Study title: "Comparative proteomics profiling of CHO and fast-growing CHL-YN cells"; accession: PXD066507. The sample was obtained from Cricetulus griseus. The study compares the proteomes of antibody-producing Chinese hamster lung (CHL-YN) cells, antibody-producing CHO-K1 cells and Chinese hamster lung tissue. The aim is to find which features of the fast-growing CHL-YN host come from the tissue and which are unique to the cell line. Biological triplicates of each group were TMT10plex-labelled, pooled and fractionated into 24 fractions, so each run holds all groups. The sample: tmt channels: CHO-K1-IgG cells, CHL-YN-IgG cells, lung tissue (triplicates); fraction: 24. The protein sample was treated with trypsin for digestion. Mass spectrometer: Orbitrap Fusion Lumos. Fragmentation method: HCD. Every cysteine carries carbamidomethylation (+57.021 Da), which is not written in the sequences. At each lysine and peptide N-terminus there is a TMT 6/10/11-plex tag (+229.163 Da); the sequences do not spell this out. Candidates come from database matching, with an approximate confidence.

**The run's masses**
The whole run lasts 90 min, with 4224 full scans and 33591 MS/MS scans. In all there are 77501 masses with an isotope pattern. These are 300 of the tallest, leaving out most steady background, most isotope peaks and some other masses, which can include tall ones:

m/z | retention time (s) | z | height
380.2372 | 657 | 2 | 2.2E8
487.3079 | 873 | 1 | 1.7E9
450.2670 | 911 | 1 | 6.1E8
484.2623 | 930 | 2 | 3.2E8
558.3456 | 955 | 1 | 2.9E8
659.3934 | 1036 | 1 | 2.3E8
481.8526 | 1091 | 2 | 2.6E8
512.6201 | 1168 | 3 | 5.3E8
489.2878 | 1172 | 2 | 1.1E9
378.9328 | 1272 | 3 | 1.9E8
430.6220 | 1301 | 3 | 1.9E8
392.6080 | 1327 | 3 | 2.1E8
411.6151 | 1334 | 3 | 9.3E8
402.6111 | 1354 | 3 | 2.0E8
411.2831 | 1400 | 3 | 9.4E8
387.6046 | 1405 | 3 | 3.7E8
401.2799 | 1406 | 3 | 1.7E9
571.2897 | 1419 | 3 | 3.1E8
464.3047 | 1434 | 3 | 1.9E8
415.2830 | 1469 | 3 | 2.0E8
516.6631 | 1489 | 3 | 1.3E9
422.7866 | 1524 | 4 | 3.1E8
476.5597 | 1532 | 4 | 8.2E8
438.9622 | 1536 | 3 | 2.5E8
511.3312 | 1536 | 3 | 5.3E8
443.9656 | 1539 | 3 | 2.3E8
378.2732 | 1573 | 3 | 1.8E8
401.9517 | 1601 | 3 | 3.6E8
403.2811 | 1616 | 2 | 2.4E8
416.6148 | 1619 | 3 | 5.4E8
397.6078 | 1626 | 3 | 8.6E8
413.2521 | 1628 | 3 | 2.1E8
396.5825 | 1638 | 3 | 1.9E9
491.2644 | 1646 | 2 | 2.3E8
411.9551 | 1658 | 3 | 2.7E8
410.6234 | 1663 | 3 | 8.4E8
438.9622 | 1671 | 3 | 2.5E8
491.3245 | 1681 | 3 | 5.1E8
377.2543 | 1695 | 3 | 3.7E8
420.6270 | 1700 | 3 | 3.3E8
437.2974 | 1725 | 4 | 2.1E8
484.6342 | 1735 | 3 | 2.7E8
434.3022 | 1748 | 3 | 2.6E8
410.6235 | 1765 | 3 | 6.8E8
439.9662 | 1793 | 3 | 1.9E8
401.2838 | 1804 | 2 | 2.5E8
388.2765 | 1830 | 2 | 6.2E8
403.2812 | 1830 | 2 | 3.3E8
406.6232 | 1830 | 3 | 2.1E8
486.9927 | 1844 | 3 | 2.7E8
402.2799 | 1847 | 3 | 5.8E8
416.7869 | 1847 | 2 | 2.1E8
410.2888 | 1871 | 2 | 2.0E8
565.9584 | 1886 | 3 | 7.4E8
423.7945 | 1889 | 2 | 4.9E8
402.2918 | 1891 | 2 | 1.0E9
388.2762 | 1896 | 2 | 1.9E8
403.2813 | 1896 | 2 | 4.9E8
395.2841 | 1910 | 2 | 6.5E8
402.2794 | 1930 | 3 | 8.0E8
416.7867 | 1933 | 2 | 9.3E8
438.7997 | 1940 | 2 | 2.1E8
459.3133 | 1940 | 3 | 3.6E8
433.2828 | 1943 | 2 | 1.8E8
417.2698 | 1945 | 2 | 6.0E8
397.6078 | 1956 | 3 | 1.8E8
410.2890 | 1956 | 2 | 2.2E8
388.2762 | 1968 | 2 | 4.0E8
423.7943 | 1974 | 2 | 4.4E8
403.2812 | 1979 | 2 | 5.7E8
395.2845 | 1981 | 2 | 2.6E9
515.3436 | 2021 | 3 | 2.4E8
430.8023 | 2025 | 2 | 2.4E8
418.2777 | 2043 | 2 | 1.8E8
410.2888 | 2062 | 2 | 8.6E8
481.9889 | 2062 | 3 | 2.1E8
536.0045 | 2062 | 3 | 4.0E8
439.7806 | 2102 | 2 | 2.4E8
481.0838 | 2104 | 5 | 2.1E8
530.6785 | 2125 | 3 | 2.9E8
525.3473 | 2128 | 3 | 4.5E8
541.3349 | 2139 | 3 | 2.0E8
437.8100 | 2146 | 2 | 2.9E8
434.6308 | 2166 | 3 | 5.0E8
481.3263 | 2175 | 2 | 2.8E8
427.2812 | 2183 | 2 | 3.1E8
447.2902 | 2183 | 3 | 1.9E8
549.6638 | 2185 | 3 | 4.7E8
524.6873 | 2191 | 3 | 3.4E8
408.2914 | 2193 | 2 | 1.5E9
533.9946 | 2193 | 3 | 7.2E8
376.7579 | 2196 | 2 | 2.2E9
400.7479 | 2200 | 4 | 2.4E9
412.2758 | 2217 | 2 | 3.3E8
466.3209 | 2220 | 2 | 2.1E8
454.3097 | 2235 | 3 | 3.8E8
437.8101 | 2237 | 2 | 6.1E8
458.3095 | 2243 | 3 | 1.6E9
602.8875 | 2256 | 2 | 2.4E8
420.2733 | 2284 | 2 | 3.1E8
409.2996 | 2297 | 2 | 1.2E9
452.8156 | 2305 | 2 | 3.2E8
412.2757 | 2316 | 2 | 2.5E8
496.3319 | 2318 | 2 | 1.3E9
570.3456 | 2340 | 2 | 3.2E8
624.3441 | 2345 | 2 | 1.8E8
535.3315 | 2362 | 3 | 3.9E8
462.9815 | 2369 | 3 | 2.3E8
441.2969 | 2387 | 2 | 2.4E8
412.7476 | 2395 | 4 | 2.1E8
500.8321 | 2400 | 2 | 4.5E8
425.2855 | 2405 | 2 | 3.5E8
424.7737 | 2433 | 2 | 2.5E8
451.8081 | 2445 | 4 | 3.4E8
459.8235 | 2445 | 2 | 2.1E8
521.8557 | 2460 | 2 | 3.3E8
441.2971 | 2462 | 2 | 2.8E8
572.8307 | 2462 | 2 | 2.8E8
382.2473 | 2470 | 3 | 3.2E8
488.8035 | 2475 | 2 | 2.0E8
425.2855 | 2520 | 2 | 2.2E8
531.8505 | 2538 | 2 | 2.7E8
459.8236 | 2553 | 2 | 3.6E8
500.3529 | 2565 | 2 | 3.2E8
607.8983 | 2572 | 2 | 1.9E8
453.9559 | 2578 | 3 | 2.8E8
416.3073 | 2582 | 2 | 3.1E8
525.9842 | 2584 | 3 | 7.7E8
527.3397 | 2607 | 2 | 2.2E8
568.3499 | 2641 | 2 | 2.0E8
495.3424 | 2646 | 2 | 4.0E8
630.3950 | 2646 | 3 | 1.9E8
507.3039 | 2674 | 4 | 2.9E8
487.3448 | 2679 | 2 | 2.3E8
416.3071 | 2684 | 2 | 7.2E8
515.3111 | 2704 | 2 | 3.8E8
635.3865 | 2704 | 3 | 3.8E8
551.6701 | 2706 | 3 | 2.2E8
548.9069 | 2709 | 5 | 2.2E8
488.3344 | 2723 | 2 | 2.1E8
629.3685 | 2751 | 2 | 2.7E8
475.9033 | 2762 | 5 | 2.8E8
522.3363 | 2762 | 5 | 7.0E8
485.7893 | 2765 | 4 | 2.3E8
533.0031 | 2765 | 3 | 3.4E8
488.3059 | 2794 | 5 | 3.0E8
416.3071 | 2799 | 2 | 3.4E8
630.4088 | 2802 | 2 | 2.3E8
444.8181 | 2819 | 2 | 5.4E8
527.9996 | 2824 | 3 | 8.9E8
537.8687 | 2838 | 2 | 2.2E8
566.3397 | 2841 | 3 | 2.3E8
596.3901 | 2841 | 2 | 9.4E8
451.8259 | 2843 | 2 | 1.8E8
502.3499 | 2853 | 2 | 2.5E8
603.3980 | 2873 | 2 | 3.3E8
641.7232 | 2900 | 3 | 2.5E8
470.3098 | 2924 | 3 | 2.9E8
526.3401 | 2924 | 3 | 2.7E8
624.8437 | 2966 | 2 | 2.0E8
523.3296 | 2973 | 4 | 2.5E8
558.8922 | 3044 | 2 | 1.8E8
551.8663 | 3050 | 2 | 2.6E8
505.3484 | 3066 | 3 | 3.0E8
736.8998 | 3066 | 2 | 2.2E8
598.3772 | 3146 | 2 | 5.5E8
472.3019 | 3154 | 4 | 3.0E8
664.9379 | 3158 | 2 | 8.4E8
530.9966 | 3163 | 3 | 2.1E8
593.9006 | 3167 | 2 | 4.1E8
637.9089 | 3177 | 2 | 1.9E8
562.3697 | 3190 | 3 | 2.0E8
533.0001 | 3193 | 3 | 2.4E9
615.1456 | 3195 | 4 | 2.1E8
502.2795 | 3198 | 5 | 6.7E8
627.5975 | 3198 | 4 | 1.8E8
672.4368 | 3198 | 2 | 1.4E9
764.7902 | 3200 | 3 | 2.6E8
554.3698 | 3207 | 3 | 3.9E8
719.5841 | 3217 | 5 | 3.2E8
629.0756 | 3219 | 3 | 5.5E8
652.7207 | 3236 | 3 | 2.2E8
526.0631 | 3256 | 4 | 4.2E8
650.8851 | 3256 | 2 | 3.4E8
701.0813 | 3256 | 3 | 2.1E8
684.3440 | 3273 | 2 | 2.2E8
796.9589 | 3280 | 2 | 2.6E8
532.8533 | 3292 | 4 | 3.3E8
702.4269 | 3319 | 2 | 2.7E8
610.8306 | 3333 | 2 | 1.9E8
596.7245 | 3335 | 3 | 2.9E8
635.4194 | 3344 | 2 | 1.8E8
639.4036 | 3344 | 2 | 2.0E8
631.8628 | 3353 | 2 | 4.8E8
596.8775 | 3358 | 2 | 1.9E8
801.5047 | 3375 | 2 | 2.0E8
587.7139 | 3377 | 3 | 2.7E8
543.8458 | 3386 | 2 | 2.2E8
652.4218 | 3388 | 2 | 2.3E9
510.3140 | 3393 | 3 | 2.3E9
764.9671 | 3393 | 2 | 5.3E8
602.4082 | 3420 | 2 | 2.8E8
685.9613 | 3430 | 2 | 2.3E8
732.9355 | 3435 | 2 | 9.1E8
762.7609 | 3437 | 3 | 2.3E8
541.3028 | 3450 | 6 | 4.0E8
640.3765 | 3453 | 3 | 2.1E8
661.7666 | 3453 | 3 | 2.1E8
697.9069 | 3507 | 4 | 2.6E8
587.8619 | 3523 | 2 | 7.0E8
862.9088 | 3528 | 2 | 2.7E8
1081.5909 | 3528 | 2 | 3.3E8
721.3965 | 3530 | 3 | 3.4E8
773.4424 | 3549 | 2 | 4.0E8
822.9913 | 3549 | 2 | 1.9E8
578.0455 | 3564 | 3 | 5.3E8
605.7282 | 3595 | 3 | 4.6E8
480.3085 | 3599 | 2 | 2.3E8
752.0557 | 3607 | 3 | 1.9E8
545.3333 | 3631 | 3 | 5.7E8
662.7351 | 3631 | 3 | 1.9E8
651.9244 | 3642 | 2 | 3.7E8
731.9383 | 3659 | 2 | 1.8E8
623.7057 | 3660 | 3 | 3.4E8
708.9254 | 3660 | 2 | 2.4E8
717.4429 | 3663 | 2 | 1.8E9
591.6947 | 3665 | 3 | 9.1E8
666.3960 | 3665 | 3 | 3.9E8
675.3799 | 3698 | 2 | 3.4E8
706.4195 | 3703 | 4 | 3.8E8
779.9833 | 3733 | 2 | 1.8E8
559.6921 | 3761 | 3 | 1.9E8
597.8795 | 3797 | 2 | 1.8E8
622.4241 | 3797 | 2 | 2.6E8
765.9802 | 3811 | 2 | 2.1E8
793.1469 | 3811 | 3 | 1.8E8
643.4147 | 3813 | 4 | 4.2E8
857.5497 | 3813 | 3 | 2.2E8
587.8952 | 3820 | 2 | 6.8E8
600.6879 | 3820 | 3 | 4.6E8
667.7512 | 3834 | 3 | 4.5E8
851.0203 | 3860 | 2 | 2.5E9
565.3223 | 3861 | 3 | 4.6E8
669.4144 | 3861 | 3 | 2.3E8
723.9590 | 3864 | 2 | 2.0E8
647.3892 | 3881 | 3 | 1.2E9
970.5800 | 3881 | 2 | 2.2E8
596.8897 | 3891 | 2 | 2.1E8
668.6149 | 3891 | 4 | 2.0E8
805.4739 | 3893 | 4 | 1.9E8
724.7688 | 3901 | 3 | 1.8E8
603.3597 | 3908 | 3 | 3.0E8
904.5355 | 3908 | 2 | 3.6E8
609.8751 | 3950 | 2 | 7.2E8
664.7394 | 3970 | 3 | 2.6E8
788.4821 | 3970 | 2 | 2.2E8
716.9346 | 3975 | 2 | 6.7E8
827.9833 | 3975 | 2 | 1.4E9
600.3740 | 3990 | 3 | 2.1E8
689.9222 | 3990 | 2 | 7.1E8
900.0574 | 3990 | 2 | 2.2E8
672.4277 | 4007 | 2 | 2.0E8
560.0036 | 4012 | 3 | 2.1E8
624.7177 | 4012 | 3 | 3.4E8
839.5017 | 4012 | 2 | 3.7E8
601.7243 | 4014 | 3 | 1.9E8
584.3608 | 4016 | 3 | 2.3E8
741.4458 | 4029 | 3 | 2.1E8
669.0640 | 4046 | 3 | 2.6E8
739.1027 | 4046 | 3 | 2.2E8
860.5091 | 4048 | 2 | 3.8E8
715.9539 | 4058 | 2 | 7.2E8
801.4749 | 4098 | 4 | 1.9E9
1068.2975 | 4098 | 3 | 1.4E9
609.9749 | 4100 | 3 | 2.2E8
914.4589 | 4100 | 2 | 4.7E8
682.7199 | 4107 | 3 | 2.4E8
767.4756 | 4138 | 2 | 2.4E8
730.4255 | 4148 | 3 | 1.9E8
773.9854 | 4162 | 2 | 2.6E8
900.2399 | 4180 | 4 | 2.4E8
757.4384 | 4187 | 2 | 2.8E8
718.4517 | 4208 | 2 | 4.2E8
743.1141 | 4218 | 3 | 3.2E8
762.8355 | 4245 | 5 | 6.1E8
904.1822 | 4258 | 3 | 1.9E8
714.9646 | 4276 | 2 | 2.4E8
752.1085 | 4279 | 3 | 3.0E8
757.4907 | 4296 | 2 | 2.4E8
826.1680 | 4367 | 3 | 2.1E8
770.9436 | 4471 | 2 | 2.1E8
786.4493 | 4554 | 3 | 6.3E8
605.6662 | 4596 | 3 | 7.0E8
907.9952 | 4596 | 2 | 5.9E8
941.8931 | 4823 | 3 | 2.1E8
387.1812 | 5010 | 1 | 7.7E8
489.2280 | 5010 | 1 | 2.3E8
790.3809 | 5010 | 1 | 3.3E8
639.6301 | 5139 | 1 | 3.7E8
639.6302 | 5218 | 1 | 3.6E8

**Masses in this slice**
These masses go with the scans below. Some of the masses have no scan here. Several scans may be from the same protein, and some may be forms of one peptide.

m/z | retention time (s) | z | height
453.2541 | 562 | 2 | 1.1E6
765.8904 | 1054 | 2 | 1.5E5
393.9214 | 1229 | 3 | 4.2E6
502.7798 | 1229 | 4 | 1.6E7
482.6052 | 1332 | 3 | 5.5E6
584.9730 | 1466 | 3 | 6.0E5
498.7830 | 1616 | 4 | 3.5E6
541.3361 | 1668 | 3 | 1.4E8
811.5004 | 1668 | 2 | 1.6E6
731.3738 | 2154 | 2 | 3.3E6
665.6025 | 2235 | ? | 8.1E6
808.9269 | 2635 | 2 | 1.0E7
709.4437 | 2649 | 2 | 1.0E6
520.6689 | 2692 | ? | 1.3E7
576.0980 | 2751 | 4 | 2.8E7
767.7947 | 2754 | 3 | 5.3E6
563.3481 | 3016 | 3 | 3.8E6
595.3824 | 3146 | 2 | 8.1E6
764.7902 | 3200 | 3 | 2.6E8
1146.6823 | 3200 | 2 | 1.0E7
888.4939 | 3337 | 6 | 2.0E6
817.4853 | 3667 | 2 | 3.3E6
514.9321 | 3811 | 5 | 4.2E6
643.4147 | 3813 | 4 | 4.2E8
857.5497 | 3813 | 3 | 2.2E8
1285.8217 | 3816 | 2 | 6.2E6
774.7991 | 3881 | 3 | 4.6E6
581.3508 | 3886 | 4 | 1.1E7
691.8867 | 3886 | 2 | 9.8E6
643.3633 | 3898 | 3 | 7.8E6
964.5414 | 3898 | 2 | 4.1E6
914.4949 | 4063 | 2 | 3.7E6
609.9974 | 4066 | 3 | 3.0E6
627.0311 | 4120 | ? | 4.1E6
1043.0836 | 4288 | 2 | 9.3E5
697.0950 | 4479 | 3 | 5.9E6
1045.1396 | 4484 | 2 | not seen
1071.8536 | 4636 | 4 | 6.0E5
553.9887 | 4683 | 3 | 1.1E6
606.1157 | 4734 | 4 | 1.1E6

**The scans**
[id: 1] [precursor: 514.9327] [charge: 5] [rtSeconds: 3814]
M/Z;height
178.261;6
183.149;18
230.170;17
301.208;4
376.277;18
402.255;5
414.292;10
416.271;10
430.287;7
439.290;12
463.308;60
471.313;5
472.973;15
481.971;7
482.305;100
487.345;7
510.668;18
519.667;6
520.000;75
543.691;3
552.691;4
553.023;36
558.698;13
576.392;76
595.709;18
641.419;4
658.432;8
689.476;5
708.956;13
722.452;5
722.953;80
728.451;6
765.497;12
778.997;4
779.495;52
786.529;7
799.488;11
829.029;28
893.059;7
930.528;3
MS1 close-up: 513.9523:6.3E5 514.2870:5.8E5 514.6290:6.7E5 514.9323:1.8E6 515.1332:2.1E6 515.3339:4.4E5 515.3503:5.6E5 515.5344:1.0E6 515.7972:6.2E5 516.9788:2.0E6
Putative peptide: KKELEEIVQPIISK
Conf.: 99%
Marked peaks:
- 230.17: tag ion
- 376.28: y1
- 439.29: b5^3
- 463.31: y2
- 482.31: b6^3
- 520.00: b7^3
- 553.02: b8^3
- 576.39: y3
- 595.71: b9^3
- 658.43: b5^2
- 689.48: y4
- 722.95: b6^2
- 779.50: b7^2
- 786.53: y5
- 829.03: b8^2
- 893.06: b9^2

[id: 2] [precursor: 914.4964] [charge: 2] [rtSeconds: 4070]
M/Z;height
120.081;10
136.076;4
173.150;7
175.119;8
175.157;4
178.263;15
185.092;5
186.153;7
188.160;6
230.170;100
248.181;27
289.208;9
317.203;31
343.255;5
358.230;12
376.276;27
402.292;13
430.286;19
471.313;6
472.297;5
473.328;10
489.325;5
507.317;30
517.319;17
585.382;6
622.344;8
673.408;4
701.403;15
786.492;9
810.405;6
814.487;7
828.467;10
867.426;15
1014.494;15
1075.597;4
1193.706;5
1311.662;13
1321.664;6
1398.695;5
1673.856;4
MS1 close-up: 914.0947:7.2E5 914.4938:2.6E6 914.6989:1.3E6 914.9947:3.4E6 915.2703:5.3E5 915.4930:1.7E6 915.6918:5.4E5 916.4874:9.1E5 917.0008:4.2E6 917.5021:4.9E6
Putative peptide: SISPSIFGGMDMK
Conf.: 99%
Marked peaks:
- 120.08: imm F
- 185.09: int(SP)
- 230.17: tag ion
- 289.21: a1
- 317.20: b1
- 376.28: y1
- 402.29: a2
- 430.29: b2
- 489.33: a3
- 507.32: y2
- 517.32: b3
- 622.34: y3
- 673.41: a5
- 701.40: b5
- 786.49: a6
- 810.41: y5
- 814.49: b6
- 867.43: y6
- 1014.49: y7
- 1075.60: b9
- 1311.66: y10
- 1321.66: b11
- 1398.70: y11

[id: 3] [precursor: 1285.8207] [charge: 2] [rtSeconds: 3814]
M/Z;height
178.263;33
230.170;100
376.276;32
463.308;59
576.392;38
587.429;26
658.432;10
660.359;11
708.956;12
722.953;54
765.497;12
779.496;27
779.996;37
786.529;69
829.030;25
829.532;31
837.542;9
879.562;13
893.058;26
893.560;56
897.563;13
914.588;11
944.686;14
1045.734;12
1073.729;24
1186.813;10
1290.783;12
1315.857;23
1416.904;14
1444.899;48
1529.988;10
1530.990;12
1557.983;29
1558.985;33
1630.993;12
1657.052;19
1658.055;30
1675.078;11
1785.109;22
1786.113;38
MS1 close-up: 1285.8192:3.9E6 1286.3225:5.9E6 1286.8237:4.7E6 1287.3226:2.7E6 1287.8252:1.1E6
Same neutral mass as scan 1, at another charge and at about the same time. The peaks in common include that scan's b7^2, b8^2, b9^2, y1, y2, y3 and y5.
Putative peptide: KKELEEIVQPIISK
Conf.: 99%
Marked peaks:
- 230.17: tag ion
- 376.28: y1
- 463.31: y2
- 576.39: y3
- 587.43: b1
- 779.50: b7^2
- 780.00: b7^2+i
- 786.53: y5
- 829.03: b8^2
- 829.53: b8^2+i
- 893.06: b9^2
- 893.56: b9^2+i
- 897.56: y6-NH3
- 914.59: y6
- 944.69: b2
- 1045.73: a3
- 1073.73: b3
- 1186.81: b4
- 1315.86: b5
- 1416.90: a6
- 1444.90: b6
- 1529.99: a7
- 1530.99: a7+i
- 1557.98: b7
- 1558.99: b7+i
- 1657.05: b8
- 1658.06: b8+i
- 1785.11: b9
- 1786.11: b9+i

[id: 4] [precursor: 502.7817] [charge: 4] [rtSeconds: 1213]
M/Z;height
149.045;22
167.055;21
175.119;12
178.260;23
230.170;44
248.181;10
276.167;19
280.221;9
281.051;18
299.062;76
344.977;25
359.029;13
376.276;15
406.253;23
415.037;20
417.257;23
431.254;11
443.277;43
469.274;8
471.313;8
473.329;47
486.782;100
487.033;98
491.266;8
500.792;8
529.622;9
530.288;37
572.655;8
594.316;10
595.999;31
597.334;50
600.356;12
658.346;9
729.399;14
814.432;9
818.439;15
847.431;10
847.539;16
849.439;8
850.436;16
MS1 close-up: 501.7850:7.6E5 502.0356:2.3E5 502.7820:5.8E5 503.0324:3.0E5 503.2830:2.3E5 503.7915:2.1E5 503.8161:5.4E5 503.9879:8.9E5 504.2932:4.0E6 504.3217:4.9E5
Putative peptide: KCNM(+15.99)DQAGRPK
Conf.: 90%
Marked peaks:
- 230.17: tag ion
- 376.28: y1
- 431.25: b3^2
- 443.28: y6^2
- 473.33: y2
- 486.78: prec-CH4SO^4
- 487.03: prec-CH4SO^4+i
- 500.79: y7^2

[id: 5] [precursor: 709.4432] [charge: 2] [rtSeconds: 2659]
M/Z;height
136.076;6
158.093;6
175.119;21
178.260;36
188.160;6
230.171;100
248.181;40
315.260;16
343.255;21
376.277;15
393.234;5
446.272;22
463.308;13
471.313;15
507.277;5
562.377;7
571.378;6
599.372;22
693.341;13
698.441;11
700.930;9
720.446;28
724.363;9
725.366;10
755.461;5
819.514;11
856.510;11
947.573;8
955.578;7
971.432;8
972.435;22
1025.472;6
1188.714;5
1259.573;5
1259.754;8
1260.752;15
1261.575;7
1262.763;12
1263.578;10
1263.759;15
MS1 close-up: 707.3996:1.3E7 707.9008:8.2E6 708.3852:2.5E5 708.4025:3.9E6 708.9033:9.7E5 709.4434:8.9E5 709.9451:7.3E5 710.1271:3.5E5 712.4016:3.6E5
Putative peptide: LQQVGTVSK
Conf.: 99%
Marked peaks:
- 230.17: tag ion
- 315.26: a1
- 343.26: b1
- 376.28: y1
- 463.31: y2
- 471.31: b2
- 562.38: y3
- 571.38: a3
- 599.37: b3
- 698.44: b4
- 700.93: prec-NH3^2
- 720.45: y5
- 755.46: b5
- 819.51: y6
- 856.51: b6
- 947.57: y7
- 955.58: b7
Further peaks fit a co-eluting peptide: YNADYDLSAR (2+), giving y1 175.12, y4 446.27, b2 507.28, b4 693.34, y6 724.36, b6 971.43

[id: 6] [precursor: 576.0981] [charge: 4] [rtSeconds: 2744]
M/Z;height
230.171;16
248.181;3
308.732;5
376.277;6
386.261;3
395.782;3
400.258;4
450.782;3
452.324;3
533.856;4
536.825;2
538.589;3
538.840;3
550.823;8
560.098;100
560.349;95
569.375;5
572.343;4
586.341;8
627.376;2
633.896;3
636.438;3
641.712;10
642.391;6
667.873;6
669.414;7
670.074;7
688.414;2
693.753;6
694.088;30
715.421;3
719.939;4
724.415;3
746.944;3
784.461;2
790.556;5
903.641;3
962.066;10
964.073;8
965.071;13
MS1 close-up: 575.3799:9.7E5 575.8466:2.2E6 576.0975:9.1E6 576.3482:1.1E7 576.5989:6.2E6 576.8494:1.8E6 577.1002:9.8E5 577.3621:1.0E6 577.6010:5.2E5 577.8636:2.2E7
Putative peptide: M(+15.99)KETAEAYLGKK
Conf.: 90%
Marked peaks:
- 230.17: tag ion
- 376.28: y1
- 395.78: y3^2
- 452.32: y4^2
- 533.86: y5^2
- 560.10: prec-CH4SO^4
- 560.35: prec-CH4SO^4+i
- 569.38: y6^2
- 633.90: y7^2
- 642.39: y11^3
- 669.41: y8^2
- 719.94: y9^2
- 784.46: y10^2
- 790.56: y3
- 903.64: y4

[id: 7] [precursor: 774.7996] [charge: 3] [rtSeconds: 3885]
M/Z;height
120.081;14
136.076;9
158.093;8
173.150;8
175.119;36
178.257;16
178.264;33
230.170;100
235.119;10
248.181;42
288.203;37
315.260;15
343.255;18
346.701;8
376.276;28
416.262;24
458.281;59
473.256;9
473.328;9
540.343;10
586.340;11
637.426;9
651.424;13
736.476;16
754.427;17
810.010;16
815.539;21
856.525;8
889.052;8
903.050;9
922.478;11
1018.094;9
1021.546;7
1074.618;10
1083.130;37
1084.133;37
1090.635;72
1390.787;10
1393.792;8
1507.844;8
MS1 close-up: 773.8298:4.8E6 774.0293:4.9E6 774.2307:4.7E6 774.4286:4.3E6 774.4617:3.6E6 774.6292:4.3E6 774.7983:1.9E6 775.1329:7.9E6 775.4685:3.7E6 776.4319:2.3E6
Putative peptide: LKDKEVAFWTELR
Conf.: 99%
Marked peaks:
- 120.08: imm F
- 158.09: y1-NH3
- 175.12: y1
- 230.17: tag ion
- 288.20: y2
- 315.26: a1
- 343.26: b1
- 651.42: b5^2
- 736.48: b7^2
- 754.43: y10^2
- 810.01: b8^2
- 815.54: b3
- 903.05: b9^2
- 922.48: y7
- 1018.09: b11^2
- 1021.55: y8
- 1507.84: y10

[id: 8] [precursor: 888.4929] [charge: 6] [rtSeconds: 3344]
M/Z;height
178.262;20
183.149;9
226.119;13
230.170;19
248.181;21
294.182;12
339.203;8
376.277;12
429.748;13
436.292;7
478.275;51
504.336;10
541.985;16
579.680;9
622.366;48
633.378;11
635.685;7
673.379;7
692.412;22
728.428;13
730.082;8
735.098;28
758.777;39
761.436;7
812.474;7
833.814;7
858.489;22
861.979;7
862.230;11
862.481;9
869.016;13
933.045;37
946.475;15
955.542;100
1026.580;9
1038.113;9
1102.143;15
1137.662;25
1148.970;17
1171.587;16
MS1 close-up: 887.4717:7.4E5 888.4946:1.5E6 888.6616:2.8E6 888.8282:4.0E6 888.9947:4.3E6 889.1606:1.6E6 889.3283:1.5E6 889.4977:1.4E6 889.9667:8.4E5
Putative peptide: none found

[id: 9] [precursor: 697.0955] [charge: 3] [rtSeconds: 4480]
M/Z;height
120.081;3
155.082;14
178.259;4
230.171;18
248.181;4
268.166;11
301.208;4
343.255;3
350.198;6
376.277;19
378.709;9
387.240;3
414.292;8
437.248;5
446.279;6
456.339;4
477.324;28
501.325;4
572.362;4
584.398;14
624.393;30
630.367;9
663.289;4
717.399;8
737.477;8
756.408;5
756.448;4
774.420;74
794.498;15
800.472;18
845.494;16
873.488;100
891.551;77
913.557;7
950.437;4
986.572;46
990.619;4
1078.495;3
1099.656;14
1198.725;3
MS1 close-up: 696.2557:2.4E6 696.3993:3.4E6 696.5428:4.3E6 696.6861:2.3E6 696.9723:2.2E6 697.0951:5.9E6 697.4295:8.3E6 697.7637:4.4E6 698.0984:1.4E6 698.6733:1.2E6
Putative peptide: AISESGVILVPGLFTK
Conf.: 99%
Marked peaks:
- 120.08: imm F
- 155.08: int(PG)
- 230.17: tag ion
- 268.17: int(PGL)
- 301.21: b1
- 376.28: y1
- 414.29: b2
- 446.28: y6^2
- 477.32: y2
- 501.33: b3
- 624.39: y3
- 630.37: b4
- 717.40: b5
- 737.48: y4
- 756.41: b6-H2O
- 774.42: b6
- 794.50: y5
- 845.49: a7
- 873.49: b7
- 891.55: y6
- 986.57: b8
- 990.62: y7
- 1099.66: b9
- 1198.73: b10

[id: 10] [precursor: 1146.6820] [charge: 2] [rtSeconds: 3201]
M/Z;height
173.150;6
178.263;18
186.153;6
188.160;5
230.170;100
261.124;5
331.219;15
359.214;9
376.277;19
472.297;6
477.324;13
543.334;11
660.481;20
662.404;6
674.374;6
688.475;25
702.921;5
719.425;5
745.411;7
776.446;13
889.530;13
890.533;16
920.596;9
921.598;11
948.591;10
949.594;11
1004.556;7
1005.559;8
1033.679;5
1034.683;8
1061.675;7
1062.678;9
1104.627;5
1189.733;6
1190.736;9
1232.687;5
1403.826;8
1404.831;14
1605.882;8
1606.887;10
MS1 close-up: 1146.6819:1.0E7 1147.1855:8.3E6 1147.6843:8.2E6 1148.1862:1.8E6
Putative peptide: TKPYIQVDIGGGQTK
Conf.: 99%
Marked peaks:
- 230.17: tag ion
- 331.22: b1
- 376.28: y1
- 477.32: y2
- 660.48: a2
- 662.40: y4
- 688.48: b2
- 719.43: y5
- 745.41: y12-H2O^2
- 776.45: y6
- 889.53: y7
- 920.60: a4
- 948.59: b4
- 949.59: b4+i
- 1004.56: y8
- 1005.56: y8+i
- 1033.68: a5
- 1061.68: b5
- 1062.68: b5+i
- 1189.73: b6
- 1190.74: b6+i
- 1403.83: b8

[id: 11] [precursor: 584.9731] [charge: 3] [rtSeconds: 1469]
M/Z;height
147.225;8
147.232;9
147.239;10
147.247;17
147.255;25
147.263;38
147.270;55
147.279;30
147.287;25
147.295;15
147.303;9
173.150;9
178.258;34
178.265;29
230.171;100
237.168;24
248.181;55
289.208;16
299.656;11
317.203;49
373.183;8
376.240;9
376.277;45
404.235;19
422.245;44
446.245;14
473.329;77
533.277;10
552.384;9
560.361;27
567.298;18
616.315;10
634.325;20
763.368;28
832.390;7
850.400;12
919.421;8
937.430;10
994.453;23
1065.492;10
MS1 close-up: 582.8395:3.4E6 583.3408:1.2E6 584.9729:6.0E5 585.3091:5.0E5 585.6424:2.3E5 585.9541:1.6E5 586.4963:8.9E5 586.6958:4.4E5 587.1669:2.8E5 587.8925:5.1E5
Putative peptide: TDSTESSGAQSPK
Conf.: 99%
Marked peaks:
- 230.17: tag ion
- 237.17: y2^2
- 376.28: y1
- 446.25: b2
- 473.33: y2
- 533.28: b3
- 560.36: y3
- 616.32: b4-H2O
- 634.33: b4
- 763.37: b5
- 832.39: b6-H2O
- 850.40: b6
- 919.42: b7-H2O
- 937.43: b7
- 994.45: b8
- 1065.49: b9

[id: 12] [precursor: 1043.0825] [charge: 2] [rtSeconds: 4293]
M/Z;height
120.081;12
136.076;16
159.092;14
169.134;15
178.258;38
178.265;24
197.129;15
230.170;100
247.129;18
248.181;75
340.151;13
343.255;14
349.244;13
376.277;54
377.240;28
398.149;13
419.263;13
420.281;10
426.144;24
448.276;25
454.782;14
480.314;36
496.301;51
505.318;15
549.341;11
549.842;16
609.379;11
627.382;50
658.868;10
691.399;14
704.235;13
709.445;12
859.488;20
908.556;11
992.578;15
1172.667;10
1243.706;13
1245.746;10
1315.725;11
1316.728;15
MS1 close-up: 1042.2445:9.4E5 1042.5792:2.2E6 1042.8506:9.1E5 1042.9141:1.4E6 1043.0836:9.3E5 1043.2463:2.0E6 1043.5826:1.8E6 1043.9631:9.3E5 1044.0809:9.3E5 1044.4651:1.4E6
Putative peptide: FAPPQPPEPWSFVK
Conf.: 90%
Marked peaks:
- 120.08: imm F
- 159.09: imm W
- 230.17: tag ion
- 349.24: a1
- 376.28: y1
- 377.24: b1
- 420.28: a2
- 448.28: b2
- 709.45: y4
- 992.58: y6
- 1315.73: y9
- 1316.73: y9+i

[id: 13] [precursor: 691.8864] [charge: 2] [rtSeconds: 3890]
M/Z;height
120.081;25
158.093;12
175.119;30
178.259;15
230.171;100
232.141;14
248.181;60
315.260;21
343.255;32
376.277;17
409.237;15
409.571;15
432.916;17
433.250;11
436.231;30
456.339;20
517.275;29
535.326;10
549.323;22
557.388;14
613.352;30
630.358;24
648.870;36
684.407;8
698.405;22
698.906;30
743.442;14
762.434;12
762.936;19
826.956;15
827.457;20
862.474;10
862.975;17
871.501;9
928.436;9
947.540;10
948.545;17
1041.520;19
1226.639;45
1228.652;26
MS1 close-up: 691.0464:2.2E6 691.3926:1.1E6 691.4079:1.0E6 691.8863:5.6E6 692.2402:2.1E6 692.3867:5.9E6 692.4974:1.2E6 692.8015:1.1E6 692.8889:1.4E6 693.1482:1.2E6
Putative peptide: IITFQDFNR
Conf.: 98%
Marked peaks:
- 120.08: imm F
- 158.09: y1-NH3
- 175.12: y1
- 230.17: tag ion
- 315.26: a1
- 343.26: b1
- 436.23: y3
- 456.34: b2
- 557.39: b3
- 947.54: b6

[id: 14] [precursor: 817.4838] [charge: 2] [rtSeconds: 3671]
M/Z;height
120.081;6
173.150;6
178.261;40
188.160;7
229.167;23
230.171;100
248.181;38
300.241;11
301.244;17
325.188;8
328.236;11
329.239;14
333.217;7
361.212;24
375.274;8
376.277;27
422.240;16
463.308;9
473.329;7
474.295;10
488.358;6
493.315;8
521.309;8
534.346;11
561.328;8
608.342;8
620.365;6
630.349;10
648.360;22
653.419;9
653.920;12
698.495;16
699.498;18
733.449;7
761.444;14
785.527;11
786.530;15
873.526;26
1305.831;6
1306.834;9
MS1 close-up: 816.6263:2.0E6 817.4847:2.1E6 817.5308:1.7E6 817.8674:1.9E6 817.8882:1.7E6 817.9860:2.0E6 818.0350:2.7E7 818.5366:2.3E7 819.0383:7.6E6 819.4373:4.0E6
Putative peptide: MISSLPIEASK
Conf.: 99%
Marked peaks:
- 230.17: tag ion
- 333.22: a1
- 361.21: b1
- 376.28: y1
- 463.31: y2
- 474.30: b2
- 534.35: y3
- 561.33: b3
- 620.37: a4
- 630.35: b4-H2O
- 648.36: b4
- 733.45: a5
- 761.44: b5
- 873.53: y6

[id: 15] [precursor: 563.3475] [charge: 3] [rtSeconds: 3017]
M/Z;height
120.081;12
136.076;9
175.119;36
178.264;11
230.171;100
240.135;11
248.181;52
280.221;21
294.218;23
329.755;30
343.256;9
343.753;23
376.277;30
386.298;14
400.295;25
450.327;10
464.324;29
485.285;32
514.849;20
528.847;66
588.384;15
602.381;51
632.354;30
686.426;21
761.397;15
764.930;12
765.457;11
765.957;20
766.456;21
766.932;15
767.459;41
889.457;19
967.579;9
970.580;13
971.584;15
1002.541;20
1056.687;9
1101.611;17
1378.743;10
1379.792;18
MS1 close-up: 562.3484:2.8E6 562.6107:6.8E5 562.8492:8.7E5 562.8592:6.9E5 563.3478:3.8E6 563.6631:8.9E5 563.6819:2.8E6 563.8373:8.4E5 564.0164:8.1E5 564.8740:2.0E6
Putative peptide: KVLQEFPAAAR
Conf.: 99%
Marked peaks:
- 120.08: imm F
- 175.12: y1
- 230.17: tag ion
- 240.14: int(PAA)
- 294.22: b1^2
- 343.75: b2^2
- 400.30: b3^2
- 464.32: b4^2
- 485.29: y5
- 528.85: b5^2
- 602.38: b6^2
- 632.35: y6
- 686.43: b8^2
- 761.40: y7
- 889.46: y8
- 1002.54: y9
- 1056.69: b5
- 1101.61: y10

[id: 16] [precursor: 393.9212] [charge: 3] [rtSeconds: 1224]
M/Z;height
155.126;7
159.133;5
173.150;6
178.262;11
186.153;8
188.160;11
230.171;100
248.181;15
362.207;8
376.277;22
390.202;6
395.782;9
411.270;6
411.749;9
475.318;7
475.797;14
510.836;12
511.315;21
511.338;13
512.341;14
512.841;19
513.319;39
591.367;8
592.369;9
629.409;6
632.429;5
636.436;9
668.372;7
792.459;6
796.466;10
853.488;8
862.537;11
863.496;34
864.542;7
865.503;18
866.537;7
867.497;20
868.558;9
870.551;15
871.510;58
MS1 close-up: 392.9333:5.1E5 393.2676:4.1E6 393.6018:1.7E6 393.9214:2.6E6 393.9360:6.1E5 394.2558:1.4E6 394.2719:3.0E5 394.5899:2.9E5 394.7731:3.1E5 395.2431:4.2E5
Putative peptide: unidentified

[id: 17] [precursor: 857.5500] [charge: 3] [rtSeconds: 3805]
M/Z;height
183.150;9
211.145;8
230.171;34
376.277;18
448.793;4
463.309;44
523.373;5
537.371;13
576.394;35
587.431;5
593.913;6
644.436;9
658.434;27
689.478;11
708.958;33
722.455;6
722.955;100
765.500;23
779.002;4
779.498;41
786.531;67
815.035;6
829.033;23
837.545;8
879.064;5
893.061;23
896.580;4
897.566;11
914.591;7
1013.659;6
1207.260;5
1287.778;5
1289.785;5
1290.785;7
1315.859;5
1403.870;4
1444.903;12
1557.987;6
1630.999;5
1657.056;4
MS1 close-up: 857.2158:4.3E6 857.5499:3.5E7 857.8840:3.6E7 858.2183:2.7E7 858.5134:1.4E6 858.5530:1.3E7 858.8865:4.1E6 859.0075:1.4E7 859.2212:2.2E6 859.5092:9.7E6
The same neutral mass as scan 1, in a different charge state and at about the same time. Recurring here: scan 1's b7^2, b8^2, b9^2, y1, y2, y3, y4 and y5.
Putative peptide: KKELEEIVQPIISK
Conf.: 99%
Marked peaks:
- 183.15: int(PI-CO)
- 211.15: int(PI)
- 230.17: tag ion
- 376.28: y1
- 448.79: y6-H2O^2
- 463.31: y2
- 537.37: b3^2
- 576.39: y3
- 587.43: b1
- 593.91: b4^2
- 658.43: b5^2
- 689.48: y4
- 722.96: b6^2
- 779.50: b7^2
- 786.53: y5
- 829.03: b8^2
- 893.06: b9^2
- 896.58: y6-H2O
- 897.57: y6-NH3
- 914.59: y6
- 1013.66: y7
- 1315.86: b5
- 1444.90: b6
- 1557.99: b7
- 1657.06: b8

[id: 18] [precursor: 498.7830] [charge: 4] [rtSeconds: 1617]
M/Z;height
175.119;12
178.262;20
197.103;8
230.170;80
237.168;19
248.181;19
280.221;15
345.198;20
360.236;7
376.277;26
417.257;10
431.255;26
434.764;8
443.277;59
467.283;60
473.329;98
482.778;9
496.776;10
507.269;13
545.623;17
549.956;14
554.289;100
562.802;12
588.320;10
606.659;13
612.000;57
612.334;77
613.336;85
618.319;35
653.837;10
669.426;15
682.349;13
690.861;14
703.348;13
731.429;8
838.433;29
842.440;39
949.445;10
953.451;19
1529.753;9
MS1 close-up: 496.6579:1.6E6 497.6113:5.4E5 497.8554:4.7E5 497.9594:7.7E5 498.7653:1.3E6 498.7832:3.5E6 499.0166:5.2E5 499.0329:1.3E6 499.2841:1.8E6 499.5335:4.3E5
Compared with scan 4, the neutral mass is about 15.99 Da lighter. Recurring here: that scan's b3^2, y1, y2 and y6^2.
Putative peptide: KCNMDQAGRPK
Conf.: 99%
Marked peaks:
- 230.17: tag ion
- 237.17: y2^2
- 376.28: y1
- 431.26: b3^2
- 434.76: y6-NH3^2
- 443.28: y6^2
- 473.33: y2
- 496.78: b4^2
- 507.27: b9^3
- 554.29: b5^2
- 618.32: b6^2
- 653.84: b7^2
- 669.43: y4-NH3
- 682.35: b8^2
- 703.35: y10^2

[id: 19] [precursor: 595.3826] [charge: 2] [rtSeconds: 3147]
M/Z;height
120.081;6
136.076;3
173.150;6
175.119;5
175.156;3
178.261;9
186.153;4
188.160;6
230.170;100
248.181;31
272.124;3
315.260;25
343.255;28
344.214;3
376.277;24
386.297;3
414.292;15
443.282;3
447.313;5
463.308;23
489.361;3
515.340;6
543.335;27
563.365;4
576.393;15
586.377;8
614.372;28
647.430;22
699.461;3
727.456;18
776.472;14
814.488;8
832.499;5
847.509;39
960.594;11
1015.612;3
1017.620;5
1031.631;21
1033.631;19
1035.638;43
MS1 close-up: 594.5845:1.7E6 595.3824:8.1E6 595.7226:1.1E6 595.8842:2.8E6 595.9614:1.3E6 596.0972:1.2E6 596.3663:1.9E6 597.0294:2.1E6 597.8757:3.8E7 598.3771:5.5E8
Putative peptide: IAEALSK
Conf.: 99%
Marked peaks:
- 230.17: tag ion
- 272.12: int(AEA)
- 315.26: a1
- 343.26: b1
- 376.28: y1
- 386.30: a2
- 414.29: b2
- 463.31: y2
- 515.34: a3
- 543.34: b3
- 576.39: y3
- 586.38: prec-H2O^2
- 614.37: b4
- 647.43: y4
- 699.46: a5
- 727.46: b5
- 776.47: y5
- 814.49: b6
- 847.51: y6

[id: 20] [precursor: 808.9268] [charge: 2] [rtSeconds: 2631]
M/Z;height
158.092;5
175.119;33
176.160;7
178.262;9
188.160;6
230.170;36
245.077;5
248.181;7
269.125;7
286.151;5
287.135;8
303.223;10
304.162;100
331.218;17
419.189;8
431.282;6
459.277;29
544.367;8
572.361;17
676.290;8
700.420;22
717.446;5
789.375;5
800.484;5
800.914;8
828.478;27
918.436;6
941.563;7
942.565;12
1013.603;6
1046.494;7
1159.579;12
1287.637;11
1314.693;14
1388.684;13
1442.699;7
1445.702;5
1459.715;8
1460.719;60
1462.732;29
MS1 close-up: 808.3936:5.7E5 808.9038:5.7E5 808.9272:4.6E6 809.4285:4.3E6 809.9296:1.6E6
Putative peptide: TQLQQIAGEDER
Conf.: 99%
Marked peaks:
- 158.09: y1-NH3
- 175.12: y1
- 230.17: tag ion
- 245.08: int(ED)
- 286.15: y2-H2O
- 287.14: y2-NH3
- 303.22: a1
- 304.16: y2
- 331.22: b1
- 419.19: y3
- 431.28: a2
- 459.28: b2
- 544.37: a3
- 572.36: b3
- 676.29: y6
- 700.42: b4
- 789.38: y7
- 800.48: a5
- 828.48: b5
- 941.56: b6

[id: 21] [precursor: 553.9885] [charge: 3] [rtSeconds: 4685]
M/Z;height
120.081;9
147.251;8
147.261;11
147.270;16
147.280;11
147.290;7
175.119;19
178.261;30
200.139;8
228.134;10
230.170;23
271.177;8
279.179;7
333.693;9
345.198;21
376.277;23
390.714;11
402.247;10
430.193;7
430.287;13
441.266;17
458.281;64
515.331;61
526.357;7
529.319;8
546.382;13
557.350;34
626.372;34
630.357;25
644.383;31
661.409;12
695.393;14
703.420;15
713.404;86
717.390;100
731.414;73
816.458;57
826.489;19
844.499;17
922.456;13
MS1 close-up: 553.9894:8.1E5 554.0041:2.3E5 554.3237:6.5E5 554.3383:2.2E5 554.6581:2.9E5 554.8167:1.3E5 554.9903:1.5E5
Putative peptide: DIVSSIVSDLNIR
Conf.: 99%
Marked peaks:
- 175.12: y1
- 200.14: int(LN-CO)
- 228.13: int(LN)
- 230.17: tag ion
- 271.18: y2-NH3
- 345.20: b1
- 402.25: y3
- 430.19: int(SDLN)
- 430.29: a2
- 458.28: b2
- 515.33: y4
- 557.35: b3
- 626.37: b4-H2O
- 630.36: y5
- 644.38: b4
- 703.42: a5
- 713.40: b5-H2O
- 717.39: y6
- 731.41: b5
- 816.46: y7
- 826.49: b6-H2O
- 844.50: b6

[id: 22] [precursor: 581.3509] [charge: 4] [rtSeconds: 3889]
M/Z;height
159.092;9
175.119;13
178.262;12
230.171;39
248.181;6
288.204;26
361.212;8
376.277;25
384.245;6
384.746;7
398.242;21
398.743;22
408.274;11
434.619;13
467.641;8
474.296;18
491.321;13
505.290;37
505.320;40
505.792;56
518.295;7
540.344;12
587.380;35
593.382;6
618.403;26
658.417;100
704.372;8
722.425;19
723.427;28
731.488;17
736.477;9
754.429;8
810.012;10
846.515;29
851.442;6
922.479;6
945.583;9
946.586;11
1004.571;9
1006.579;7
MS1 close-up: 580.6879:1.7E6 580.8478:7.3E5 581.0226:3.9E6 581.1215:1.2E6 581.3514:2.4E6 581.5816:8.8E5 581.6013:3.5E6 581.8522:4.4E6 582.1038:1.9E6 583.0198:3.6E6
Same neutral mass as scan 7, in a different charge state and at about the same time. Shared peaks include scan 7's b7^2, b8^2, y1, y2, y7 and y10^2.
Putative peptide: LKDKEVAFWTELR
Conf.: 99%
Marked peaks:
- 159.09: imm W
- 175.12: y1
- 230.17: tag ion
- 288.20: y2
- 408.27: b3^2
- 434.62: b5^3
- 467.64: b6^3
- 491.32: b7^3
- 518.30: y4
- 540.34: b8^3
- 704.37: y5
- 736.48: b7^2
- 754.43: y10^2
- 810.01: b8^2
- 851.44: y6
- 922.48: y7
Further peaks fit a co-eluting peptide: MLLAHVDLIEK (3+), giving y1 376.28, b2 474.30, y2 505.32, b3 587.38, y3 618.40, b4 658.42, y4 731.49, y5 846.52, y6 945.58

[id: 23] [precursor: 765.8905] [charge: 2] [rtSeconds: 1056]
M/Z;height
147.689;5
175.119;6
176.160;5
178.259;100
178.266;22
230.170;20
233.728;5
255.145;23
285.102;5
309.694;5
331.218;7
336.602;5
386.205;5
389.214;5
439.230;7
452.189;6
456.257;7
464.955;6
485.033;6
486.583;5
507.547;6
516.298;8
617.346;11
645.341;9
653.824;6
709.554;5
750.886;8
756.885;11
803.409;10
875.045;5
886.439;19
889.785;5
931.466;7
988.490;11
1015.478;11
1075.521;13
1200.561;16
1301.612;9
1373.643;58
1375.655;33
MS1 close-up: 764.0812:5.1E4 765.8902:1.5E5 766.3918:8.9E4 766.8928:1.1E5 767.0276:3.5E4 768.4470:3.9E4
Putative peptide: TGQEGTQGSPSPR
Conf.: 99%
Marked peaks:
- 175.12: y1
- 230.17: tag ion
- 255.15: y2-NH3
- 331.22: b1
- 439.23: y4-NH3
- 456.26: y4
- 516.30: b3
- 617.35: a4
- 645.34: b4
- 756.89: prec-H2O^2
- 803.41: b6
- 886.44: y9
- 931.47: b7
- 988.49: b8
- 1015.48: y10
- 1075.52: b9
- 1200.56: y12

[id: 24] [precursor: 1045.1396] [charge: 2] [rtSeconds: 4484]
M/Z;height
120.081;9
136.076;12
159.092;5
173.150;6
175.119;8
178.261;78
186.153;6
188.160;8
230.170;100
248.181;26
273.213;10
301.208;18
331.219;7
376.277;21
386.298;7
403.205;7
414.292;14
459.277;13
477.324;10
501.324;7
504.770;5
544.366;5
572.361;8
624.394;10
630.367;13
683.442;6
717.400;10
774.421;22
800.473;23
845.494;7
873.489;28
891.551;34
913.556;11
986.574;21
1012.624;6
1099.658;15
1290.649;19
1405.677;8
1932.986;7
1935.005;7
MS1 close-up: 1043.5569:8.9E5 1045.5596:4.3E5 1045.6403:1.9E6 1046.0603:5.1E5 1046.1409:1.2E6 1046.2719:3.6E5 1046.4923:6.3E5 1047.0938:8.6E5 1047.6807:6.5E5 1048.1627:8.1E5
Same neutral mass as scan 9, at another charge and at about the same time. The peaks in common include scan 9's b6, b7, b8, b9, y1, y2, y3 and y6.
Putative peptide: AISESGVILVPGLFTK
Conf.: 99%
Marked peaks:
- 120.08: imm F
- 230.17: tag ion
- 273.21: a1
- 301.21: b1
- 376.28: y1
- 386.30: a2
- 414.29: b2
- 477.32: y2
- 501.32: b3
- 624.39: y3
- 630.37: b4
- 717.40: b5
- 774.42: b6
- 845.49: a7
- 873.49: b7
- 891.55: y6
- 986.57: b8
- 1099.66: b9

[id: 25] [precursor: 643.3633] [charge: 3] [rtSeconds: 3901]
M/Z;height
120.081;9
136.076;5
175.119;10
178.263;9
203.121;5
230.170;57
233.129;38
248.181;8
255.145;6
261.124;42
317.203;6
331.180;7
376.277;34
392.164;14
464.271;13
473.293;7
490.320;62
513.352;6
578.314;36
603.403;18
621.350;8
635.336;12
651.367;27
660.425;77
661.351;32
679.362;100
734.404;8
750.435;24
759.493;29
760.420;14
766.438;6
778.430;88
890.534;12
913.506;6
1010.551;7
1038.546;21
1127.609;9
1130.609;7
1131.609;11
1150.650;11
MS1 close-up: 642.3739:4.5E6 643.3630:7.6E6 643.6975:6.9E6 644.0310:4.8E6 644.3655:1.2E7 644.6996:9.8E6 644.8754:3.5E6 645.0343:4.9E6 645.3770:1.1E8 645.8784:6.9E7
Putative peptide: SFNTVPYMVGINK
Conf.: 99%
Marked peaks:
- 120.08: imm F
- 136.08: imm Y
- 230.17: tag ion
- 233.13: int(PY-CO)
- 261.12: int(PY)
- 317.20: b1
- 376.28: y1
- 392.16: int(PYM)
- 464.27: b2
- 473.29: y2-NH3
- 490.32: y2
- 578.31: b3
- 603.40: y3
- 651.37: a4
- 660.43: y4
- 661.35: b4-H2O
- 679.36: b4
- 750.44: a5
- 759.49: y5
- 760.42: b5-H2O
- 778.43: b5
- 890.53: y6
- 1010.55: a7
- 1038.55: b7
- 1150.65: y8

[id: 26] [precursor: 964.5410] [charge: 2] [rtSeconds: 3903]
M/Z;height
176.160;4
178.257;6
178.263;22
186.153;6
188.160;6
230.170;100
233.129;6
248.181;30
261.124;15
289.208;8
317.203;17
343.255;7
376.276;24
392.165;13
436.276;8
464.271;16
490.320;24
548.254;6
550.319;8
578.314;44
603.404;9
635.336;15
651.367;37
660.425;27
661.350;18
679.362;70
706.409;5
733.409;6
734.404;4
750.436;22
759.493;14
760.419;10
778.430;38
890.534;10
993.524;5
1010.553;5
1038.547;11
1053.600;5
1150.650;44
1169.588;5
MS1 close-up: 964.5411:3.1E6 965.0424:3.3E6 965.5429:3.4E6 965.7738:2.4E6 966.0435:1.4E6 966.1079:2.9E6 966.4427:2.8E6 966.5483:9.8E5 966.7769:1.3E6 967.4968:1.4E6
The same neutral mass as scan 25, at another charge and at about the same time. Shared peaks include that scan's b7, y1, y2, y3, y4, y5, y6 and y8.
Putative peptide: SFNTVPYMVGINK
Conf.: 99%
Marked peaks:
- 230.17: tag ion
- 233.13: int(PY-CO)
- 261.12: int(PY)
- 289.21: a1
- 317.20: b1
- 376.28: y1
- 392.17: int(PYM)
- 436.28: a2
- 464.27: b2
- 490.32: y2
- 548.25: int(PYMVG)
- 550.32: a3
- 578.31: b3
- 603.40: y3
- 651.37: a4
- 660.43: y4
- 661.35: b4-H2O
- 679.36: b4
- 750.44: a5
- 759.49: y5
- 760.42: b5-H2O
- 778.43: b5
- 890.53: y6
- 1010.55: a7
- 1038.55: b7
- 1053.60: y7
- 1150.65: y8
- 1169.59: b8

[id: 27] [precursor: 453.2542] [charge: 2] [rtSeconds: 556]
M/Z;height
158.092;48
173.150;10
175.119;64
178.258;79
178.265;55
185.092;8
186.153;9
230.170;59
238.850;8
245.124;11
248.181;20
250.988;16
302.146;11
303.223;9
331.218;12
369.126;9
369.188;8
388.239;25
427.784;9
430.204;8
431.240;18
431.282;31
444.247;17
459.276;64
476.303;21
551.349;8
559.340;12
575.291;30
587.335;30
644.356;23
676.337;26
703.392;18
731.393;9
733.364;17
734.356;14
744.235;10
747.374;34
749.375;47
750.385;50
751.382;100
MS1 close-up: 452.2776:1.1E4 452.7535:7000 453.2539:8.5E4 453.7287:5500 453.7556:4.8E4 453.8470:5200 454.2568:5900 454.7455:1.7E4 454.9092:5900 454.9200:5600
Putative peptide: TGAQGSR
Conf.: 90%
Marked peaks:
- 158.09: y1-NH3
- 175.12: y1
- 230.17: tag ion
- 245.12: y2-NH3
- 302.15: y3-NH3
- 303.22: a1
- 331.22: b1
- 388.24: b2
- 430.20: y4-NH3
- 431.28: a3
- 444.25: prec-H2O^2
- 459.28: b3
- 559.34: a4
- 575.29: y6
- 587.34: b4
- 644.36: b5
- 703.39: a6
- 731.39: b6

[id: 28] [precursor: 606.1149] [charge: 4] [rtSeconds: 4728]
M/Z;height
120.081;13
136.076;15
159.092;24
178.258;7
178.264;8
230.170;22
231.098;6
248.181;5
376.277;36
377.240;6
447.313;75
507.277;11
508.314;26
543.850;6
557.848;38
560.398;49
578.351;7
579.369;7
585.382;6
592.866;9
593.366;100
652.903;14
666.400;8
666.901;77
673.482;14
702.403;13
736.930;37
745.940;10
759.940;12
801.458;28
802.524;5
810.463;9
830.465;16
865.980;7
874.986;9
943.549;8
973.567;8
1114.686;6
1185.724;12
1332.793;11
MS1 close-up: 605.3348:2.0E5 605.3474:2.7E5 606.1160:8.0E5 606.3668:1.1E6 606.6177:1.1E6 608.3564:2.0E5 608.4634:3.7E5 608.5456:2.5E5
Putative peptide: LKGEEVAFWTEILAK
Conf.: 90%
Next best: LKGEEVAFWTELLAK (confidence 5%)
Marked peaks, assuming the first:
- 120.08: imm F
- 159.09: imm W
- 230.17: tag ion
- 231.10: int(TE)
- 376.28: y1
- 447.31: y2
- 508.31: b5^2
- 557.85: b6^2
- 560.40: y3
- 593.37: b7^2
- 666.90: b8^2
- 673.48: y4
- 759.94: b9^2
- 801.46: b10-H2O^2
- 802.52: y5
- 810.46: b10^2
- 865.98: b11-H2O^2
- 874.99: b11^2
- 1114.69: b6
- 1185.72: b7
- 1332.79: b8

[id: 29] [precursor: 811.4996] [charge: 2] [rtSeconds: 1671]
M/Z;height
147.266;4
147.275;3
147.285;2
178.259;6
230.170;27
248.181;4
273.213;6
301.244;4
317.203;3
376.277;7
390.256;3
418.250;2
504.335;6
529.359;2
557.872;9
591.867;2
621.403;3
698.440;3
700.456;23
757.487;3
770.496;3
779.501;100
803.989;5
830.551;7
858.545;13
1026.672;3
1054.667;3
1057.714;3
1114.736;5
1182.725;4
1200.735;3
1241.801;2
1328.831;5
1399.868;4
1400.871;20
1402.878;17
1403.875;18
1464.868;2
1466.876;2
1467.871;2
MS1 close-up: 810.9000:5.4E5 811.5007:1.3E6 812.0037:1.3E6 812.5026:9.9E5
Putative peptide: STM(+15.99)KPVQK
Conf.: 90%
Marked peaks:
- 230.17: tag ion
- 317.20: b1
- 376.28: y1
- 390.26: a2
- 418.25: b2
- 504.34: y2
- 529.36: y5^2
- 700.46: y4
- 779.50: prec-CH4SO^2
- 858.55: b4-CH4SO
- 1054.67: b6-CH4SO
- 1057.71: y5
- 1182.73: b7-CH4SO
- 1241.80: y7-CH4SO

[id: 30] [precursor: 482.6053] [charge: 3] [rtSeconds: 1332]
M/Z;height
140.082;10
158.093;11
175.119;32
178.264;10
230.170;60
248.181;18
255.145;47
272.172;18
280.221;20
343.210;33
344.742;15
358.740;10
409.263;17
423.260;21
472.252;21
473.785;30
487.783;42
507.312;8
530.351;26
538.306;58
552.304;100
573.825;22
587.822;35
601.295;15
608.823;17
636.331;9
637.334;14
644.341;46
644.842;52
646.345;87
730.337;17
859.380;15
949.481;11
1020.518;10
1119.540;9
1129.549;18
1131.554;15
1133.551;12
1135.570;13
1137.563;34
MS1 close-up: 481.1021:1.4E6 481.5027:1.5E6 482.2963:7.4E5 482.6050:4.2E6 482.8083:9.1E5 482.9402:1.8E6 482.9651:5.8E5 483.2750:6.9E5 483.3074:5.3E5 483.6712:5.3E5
Putative peptide: KEEEEAPR
Conf.: 99%
Marked peaks:
- 158.09: y1-NH3
- 175.12: y1
- 230.17: tag ion
- 255.15: y2-NH3
- 272.17: y2
- 343.21: y3
- 358.74: b2^2
- 423.26: b3^2
- 472.25: y4
- 487.78: b4^2
- 552.30: b5^2
- 587.82: b6^2
- 601.30: y5
- 730.34: y6
- 859.38: y7

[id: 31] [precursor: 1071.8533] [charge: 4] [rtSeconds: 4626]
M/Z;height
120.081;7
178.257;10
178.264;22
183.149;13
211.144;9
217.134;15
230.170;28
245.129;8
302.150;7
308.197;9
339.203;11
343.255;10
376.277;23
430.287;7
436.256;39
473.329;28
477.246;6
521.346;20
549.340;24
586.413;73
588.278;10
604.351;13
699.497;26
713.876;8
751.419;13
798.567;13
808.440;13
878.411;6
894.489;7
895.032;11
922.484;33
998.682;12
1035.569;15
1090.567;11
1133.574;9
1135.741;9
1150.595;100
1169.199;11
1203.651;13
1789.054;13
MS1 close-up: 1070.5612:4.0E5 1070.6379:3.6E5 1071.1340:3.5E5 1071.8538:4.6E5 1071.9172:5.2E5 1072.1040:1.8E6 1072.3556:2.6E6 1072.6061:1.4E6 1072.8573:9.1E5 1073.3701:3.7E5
Putative peptide: LSSSFGNLDPFGTGQPLPPLQIPQQTAQHSIVLPLK
Conf.: 90%
Marked peaks:
- 120.08: imm F
- 183.15: int(PL-CO)
- 211.14: int(PL)
- 217.13: int(PF-CO)
- 230.17: tag ion
- 245.13: int(PF)
- 302.15: int(PFG)
- 308.20: int(PLP)
- 339.20: int(QPL)
- 343.26: b1
- 376.28: y1
- 430.29: b2
- 436.26: int(QPLP)
- 549.34: int(PPLQI)
- 586.41: y3
- 588.28: int(PFGTGQ)
- 604.35: b4
- 699.50: y4
- 751.42: b5
- 798.57: y5
- 808.44: b6
- 894.49: a7
- 895.03: y14^2
- 922.48: b7
- 998.68: y7
- 1035.57: b8
- 1133.57: b9-NH3
- 1135.74: y8
- 1150.60: b9
- 1169.20: y19^2
- 1789.05: y14

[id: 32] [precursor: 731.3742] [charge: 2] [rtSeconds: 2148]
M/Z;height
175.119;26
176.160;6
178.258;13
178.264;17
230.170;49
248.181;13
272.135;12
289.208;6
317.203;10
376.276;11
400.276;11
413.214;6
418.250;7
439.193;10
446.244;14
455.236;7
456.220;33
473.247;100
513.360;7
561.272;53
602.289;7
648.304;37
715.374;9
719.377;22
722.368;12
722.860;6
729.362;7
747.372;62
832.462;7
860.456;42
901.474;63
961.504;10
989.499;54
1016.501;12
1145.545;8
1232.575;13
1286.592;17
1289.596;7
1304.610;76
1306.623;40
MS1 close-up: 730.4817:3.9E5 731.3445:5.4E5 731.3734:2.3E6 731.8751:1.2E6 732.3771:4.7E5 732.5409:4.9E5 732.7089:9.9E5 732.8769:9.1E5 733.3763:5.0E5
Putative peptide: SEDSVLEPSNR
Conf.: 99%
Marked peaks:
- 175.12: y1
- 230.17: tag ion
- 272.14: y2-NH3
- 289.21: a1
- 317.20: b1
- 418.25: a2
- 446.24: b2
- 455.24: y4-H2O
- 456.22: y4-NH3
- 473.25: y4
- 561.27: b3
- 602.29: y5
- 648.30: b4
- 715.37: y6
- 719.38: a5
- 722.37: prec-H2O^2
- 722.86: prec-NH3^2
- 729.36: b5-H2O
- 747.37: b5
- 832.46: a6
- 860.46: b6
- 901.47: y8
- 961.50: a7
- 989.50: b7
- 1016.50: y9
- 1145.55: y10

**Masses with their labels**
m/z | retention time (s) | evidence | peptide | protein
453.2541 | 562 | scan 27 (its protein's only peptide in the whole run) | TGAQGSR | Kelch domain-containing protein 3 (A0A061IPQ6) (rests on one peptide)
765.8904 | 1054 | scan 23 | TGQEGTQGSPSPR | Col6a5
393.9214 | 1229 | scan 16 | no label | -
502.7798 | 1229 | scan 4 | KCNM(+15.99)DQAGRPK | Mcm5
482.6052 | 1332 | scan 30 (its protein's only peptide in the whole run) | KEEEEAPR | Cpsf1 (rests on one peptide)
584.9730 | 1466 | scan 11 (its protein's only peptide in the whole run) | TDSTESSGAQSPK | Apc (rests on one peptide)
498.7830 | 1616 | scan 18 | KCNMDQAGRPK | Mcm5
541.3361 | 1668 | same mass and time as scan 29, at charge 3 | STM(+15.99)KPVQK | HSPA5
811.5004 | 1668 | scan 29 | STM(+15.99)KPVQK | HSPA5
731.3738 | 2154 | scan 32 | SEDSVLEPSNR | Col6a5
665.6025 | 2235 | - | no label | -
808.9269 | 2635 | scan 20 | TQLQQIAGEDER | Col6a5
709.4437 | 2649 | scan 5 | LQQVGTVSK | Mtarc2
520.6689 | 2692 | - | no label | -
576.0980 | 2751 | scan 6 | M(+15.99)KETAEAYLGKK | HSPA5
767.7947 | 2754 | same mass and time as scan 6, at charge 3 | M(+15.99)KETAEAYLGKK | HSPA5
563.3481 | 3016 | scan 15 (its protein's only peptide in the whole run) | KVLQEFPAAAR | Jmjd7 (rests on one peptide)
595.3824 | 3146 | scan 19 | IAEALSK | Mcm5
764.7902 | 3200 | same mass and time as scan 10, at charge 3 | TKPYIQVDIGGGQTK | HSPA5
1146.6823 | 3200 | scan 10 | TKPYIQVDIGGGQTK | HSPA5
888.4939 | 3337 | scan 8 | no label | -
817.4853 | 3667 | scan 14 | MISSLPIEASK | Col6a5
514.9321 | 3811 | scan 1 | KKELEEIVQPIISK | HSPA5
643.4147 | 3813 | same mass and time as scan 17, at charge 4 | KKELEEIVQPIISK | HSPA5
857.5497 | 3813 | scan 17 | KKELEEIVQPIISK | HSPA5
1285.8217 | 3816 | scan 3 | KKELEEIVQPIISK | HSPA5
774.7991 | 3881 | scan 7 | LKDKEVAFWTELR | Liver carboxylesterase 1-like protein (A0A061IFE2)
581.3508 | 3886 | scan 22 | LKDKEVAFWTELR | Liver carboxylesterase 1-like protein (A0A061IFE2)
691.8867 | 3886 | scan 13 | IITFQDFNR | Col6a5
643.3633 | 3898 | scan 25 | SFNTVPYMVGINK | Liver carboxylesterase 1-like protein (A0A061IFE2)
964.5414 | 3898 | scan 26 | SFNTVPYMVGINK | Liver carboxylesterase 1-like protein (A0A061IFE2)
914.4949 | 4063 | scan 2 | SISPSIFGGMDMK | Mcm5
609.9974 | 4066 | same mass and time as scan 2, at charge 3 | SISPSIFGGMDMK | Mcm5
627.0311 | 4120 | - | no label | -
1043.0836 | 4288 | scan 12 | FAPPQPPEPWSFVK | a variant or close relative of Liver carboxylesterase 1-like protein (A0A061IFE2)
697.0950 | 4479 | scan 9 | AISESGVILVPGLFTK | Liver carboxylesterase 1-like protein (A0A061IFE2)
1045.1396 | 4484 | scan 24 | AISESGVILVPGLFTK | Liver carboxylesterase 1-like protein (A0A061IFE2)
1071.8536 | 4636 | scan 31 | LSSSFGNLDPFGTGQPLPPLQIPQQTAQHSIVLPLK | Sec31a
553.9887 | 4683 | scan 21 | DIVSSIVSDLNIR | Col6a5
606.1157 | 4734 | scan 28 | LKGEEVAFWTEILAK | Liver carboxylesterase 1-like protein (A0A061IFE2)

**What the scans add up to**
- Scans 1, 3, 6, 10, 17 and 29: 4 peptides of Endoplasmic reticulum chaperone BiP (HSPA5, G3I8R9). These scans cover residues 124-138, 153-164, 337-344 and 620-633 of its 654 residues.
- Scans 2, 4, 18 and 19: 3 peptides of DNA replication licensing factor MCM5 (Mcm5, A0A9J7FTT2). These scans cover residues 231-241, 373-385 and 654-660 of its 769 residues.
- Scans 7, 9, 12, 22, 24, 25, 26 and 28: 5 peptides of Liver carboxylesterase 1-like protein (H671_3g9583, A0A061IFE2) or of its close relatives.
- Scans 13, 14, 20, 21, 23 and 32: 6 peptides of Collagen alpha-5(VI) chain (Col6a5, A0A9J7K716). These scans cover residues 56-66, 593-603, 622-633, 1198-1206, 1577-1589 and 1817-1829 of its 2675 residues.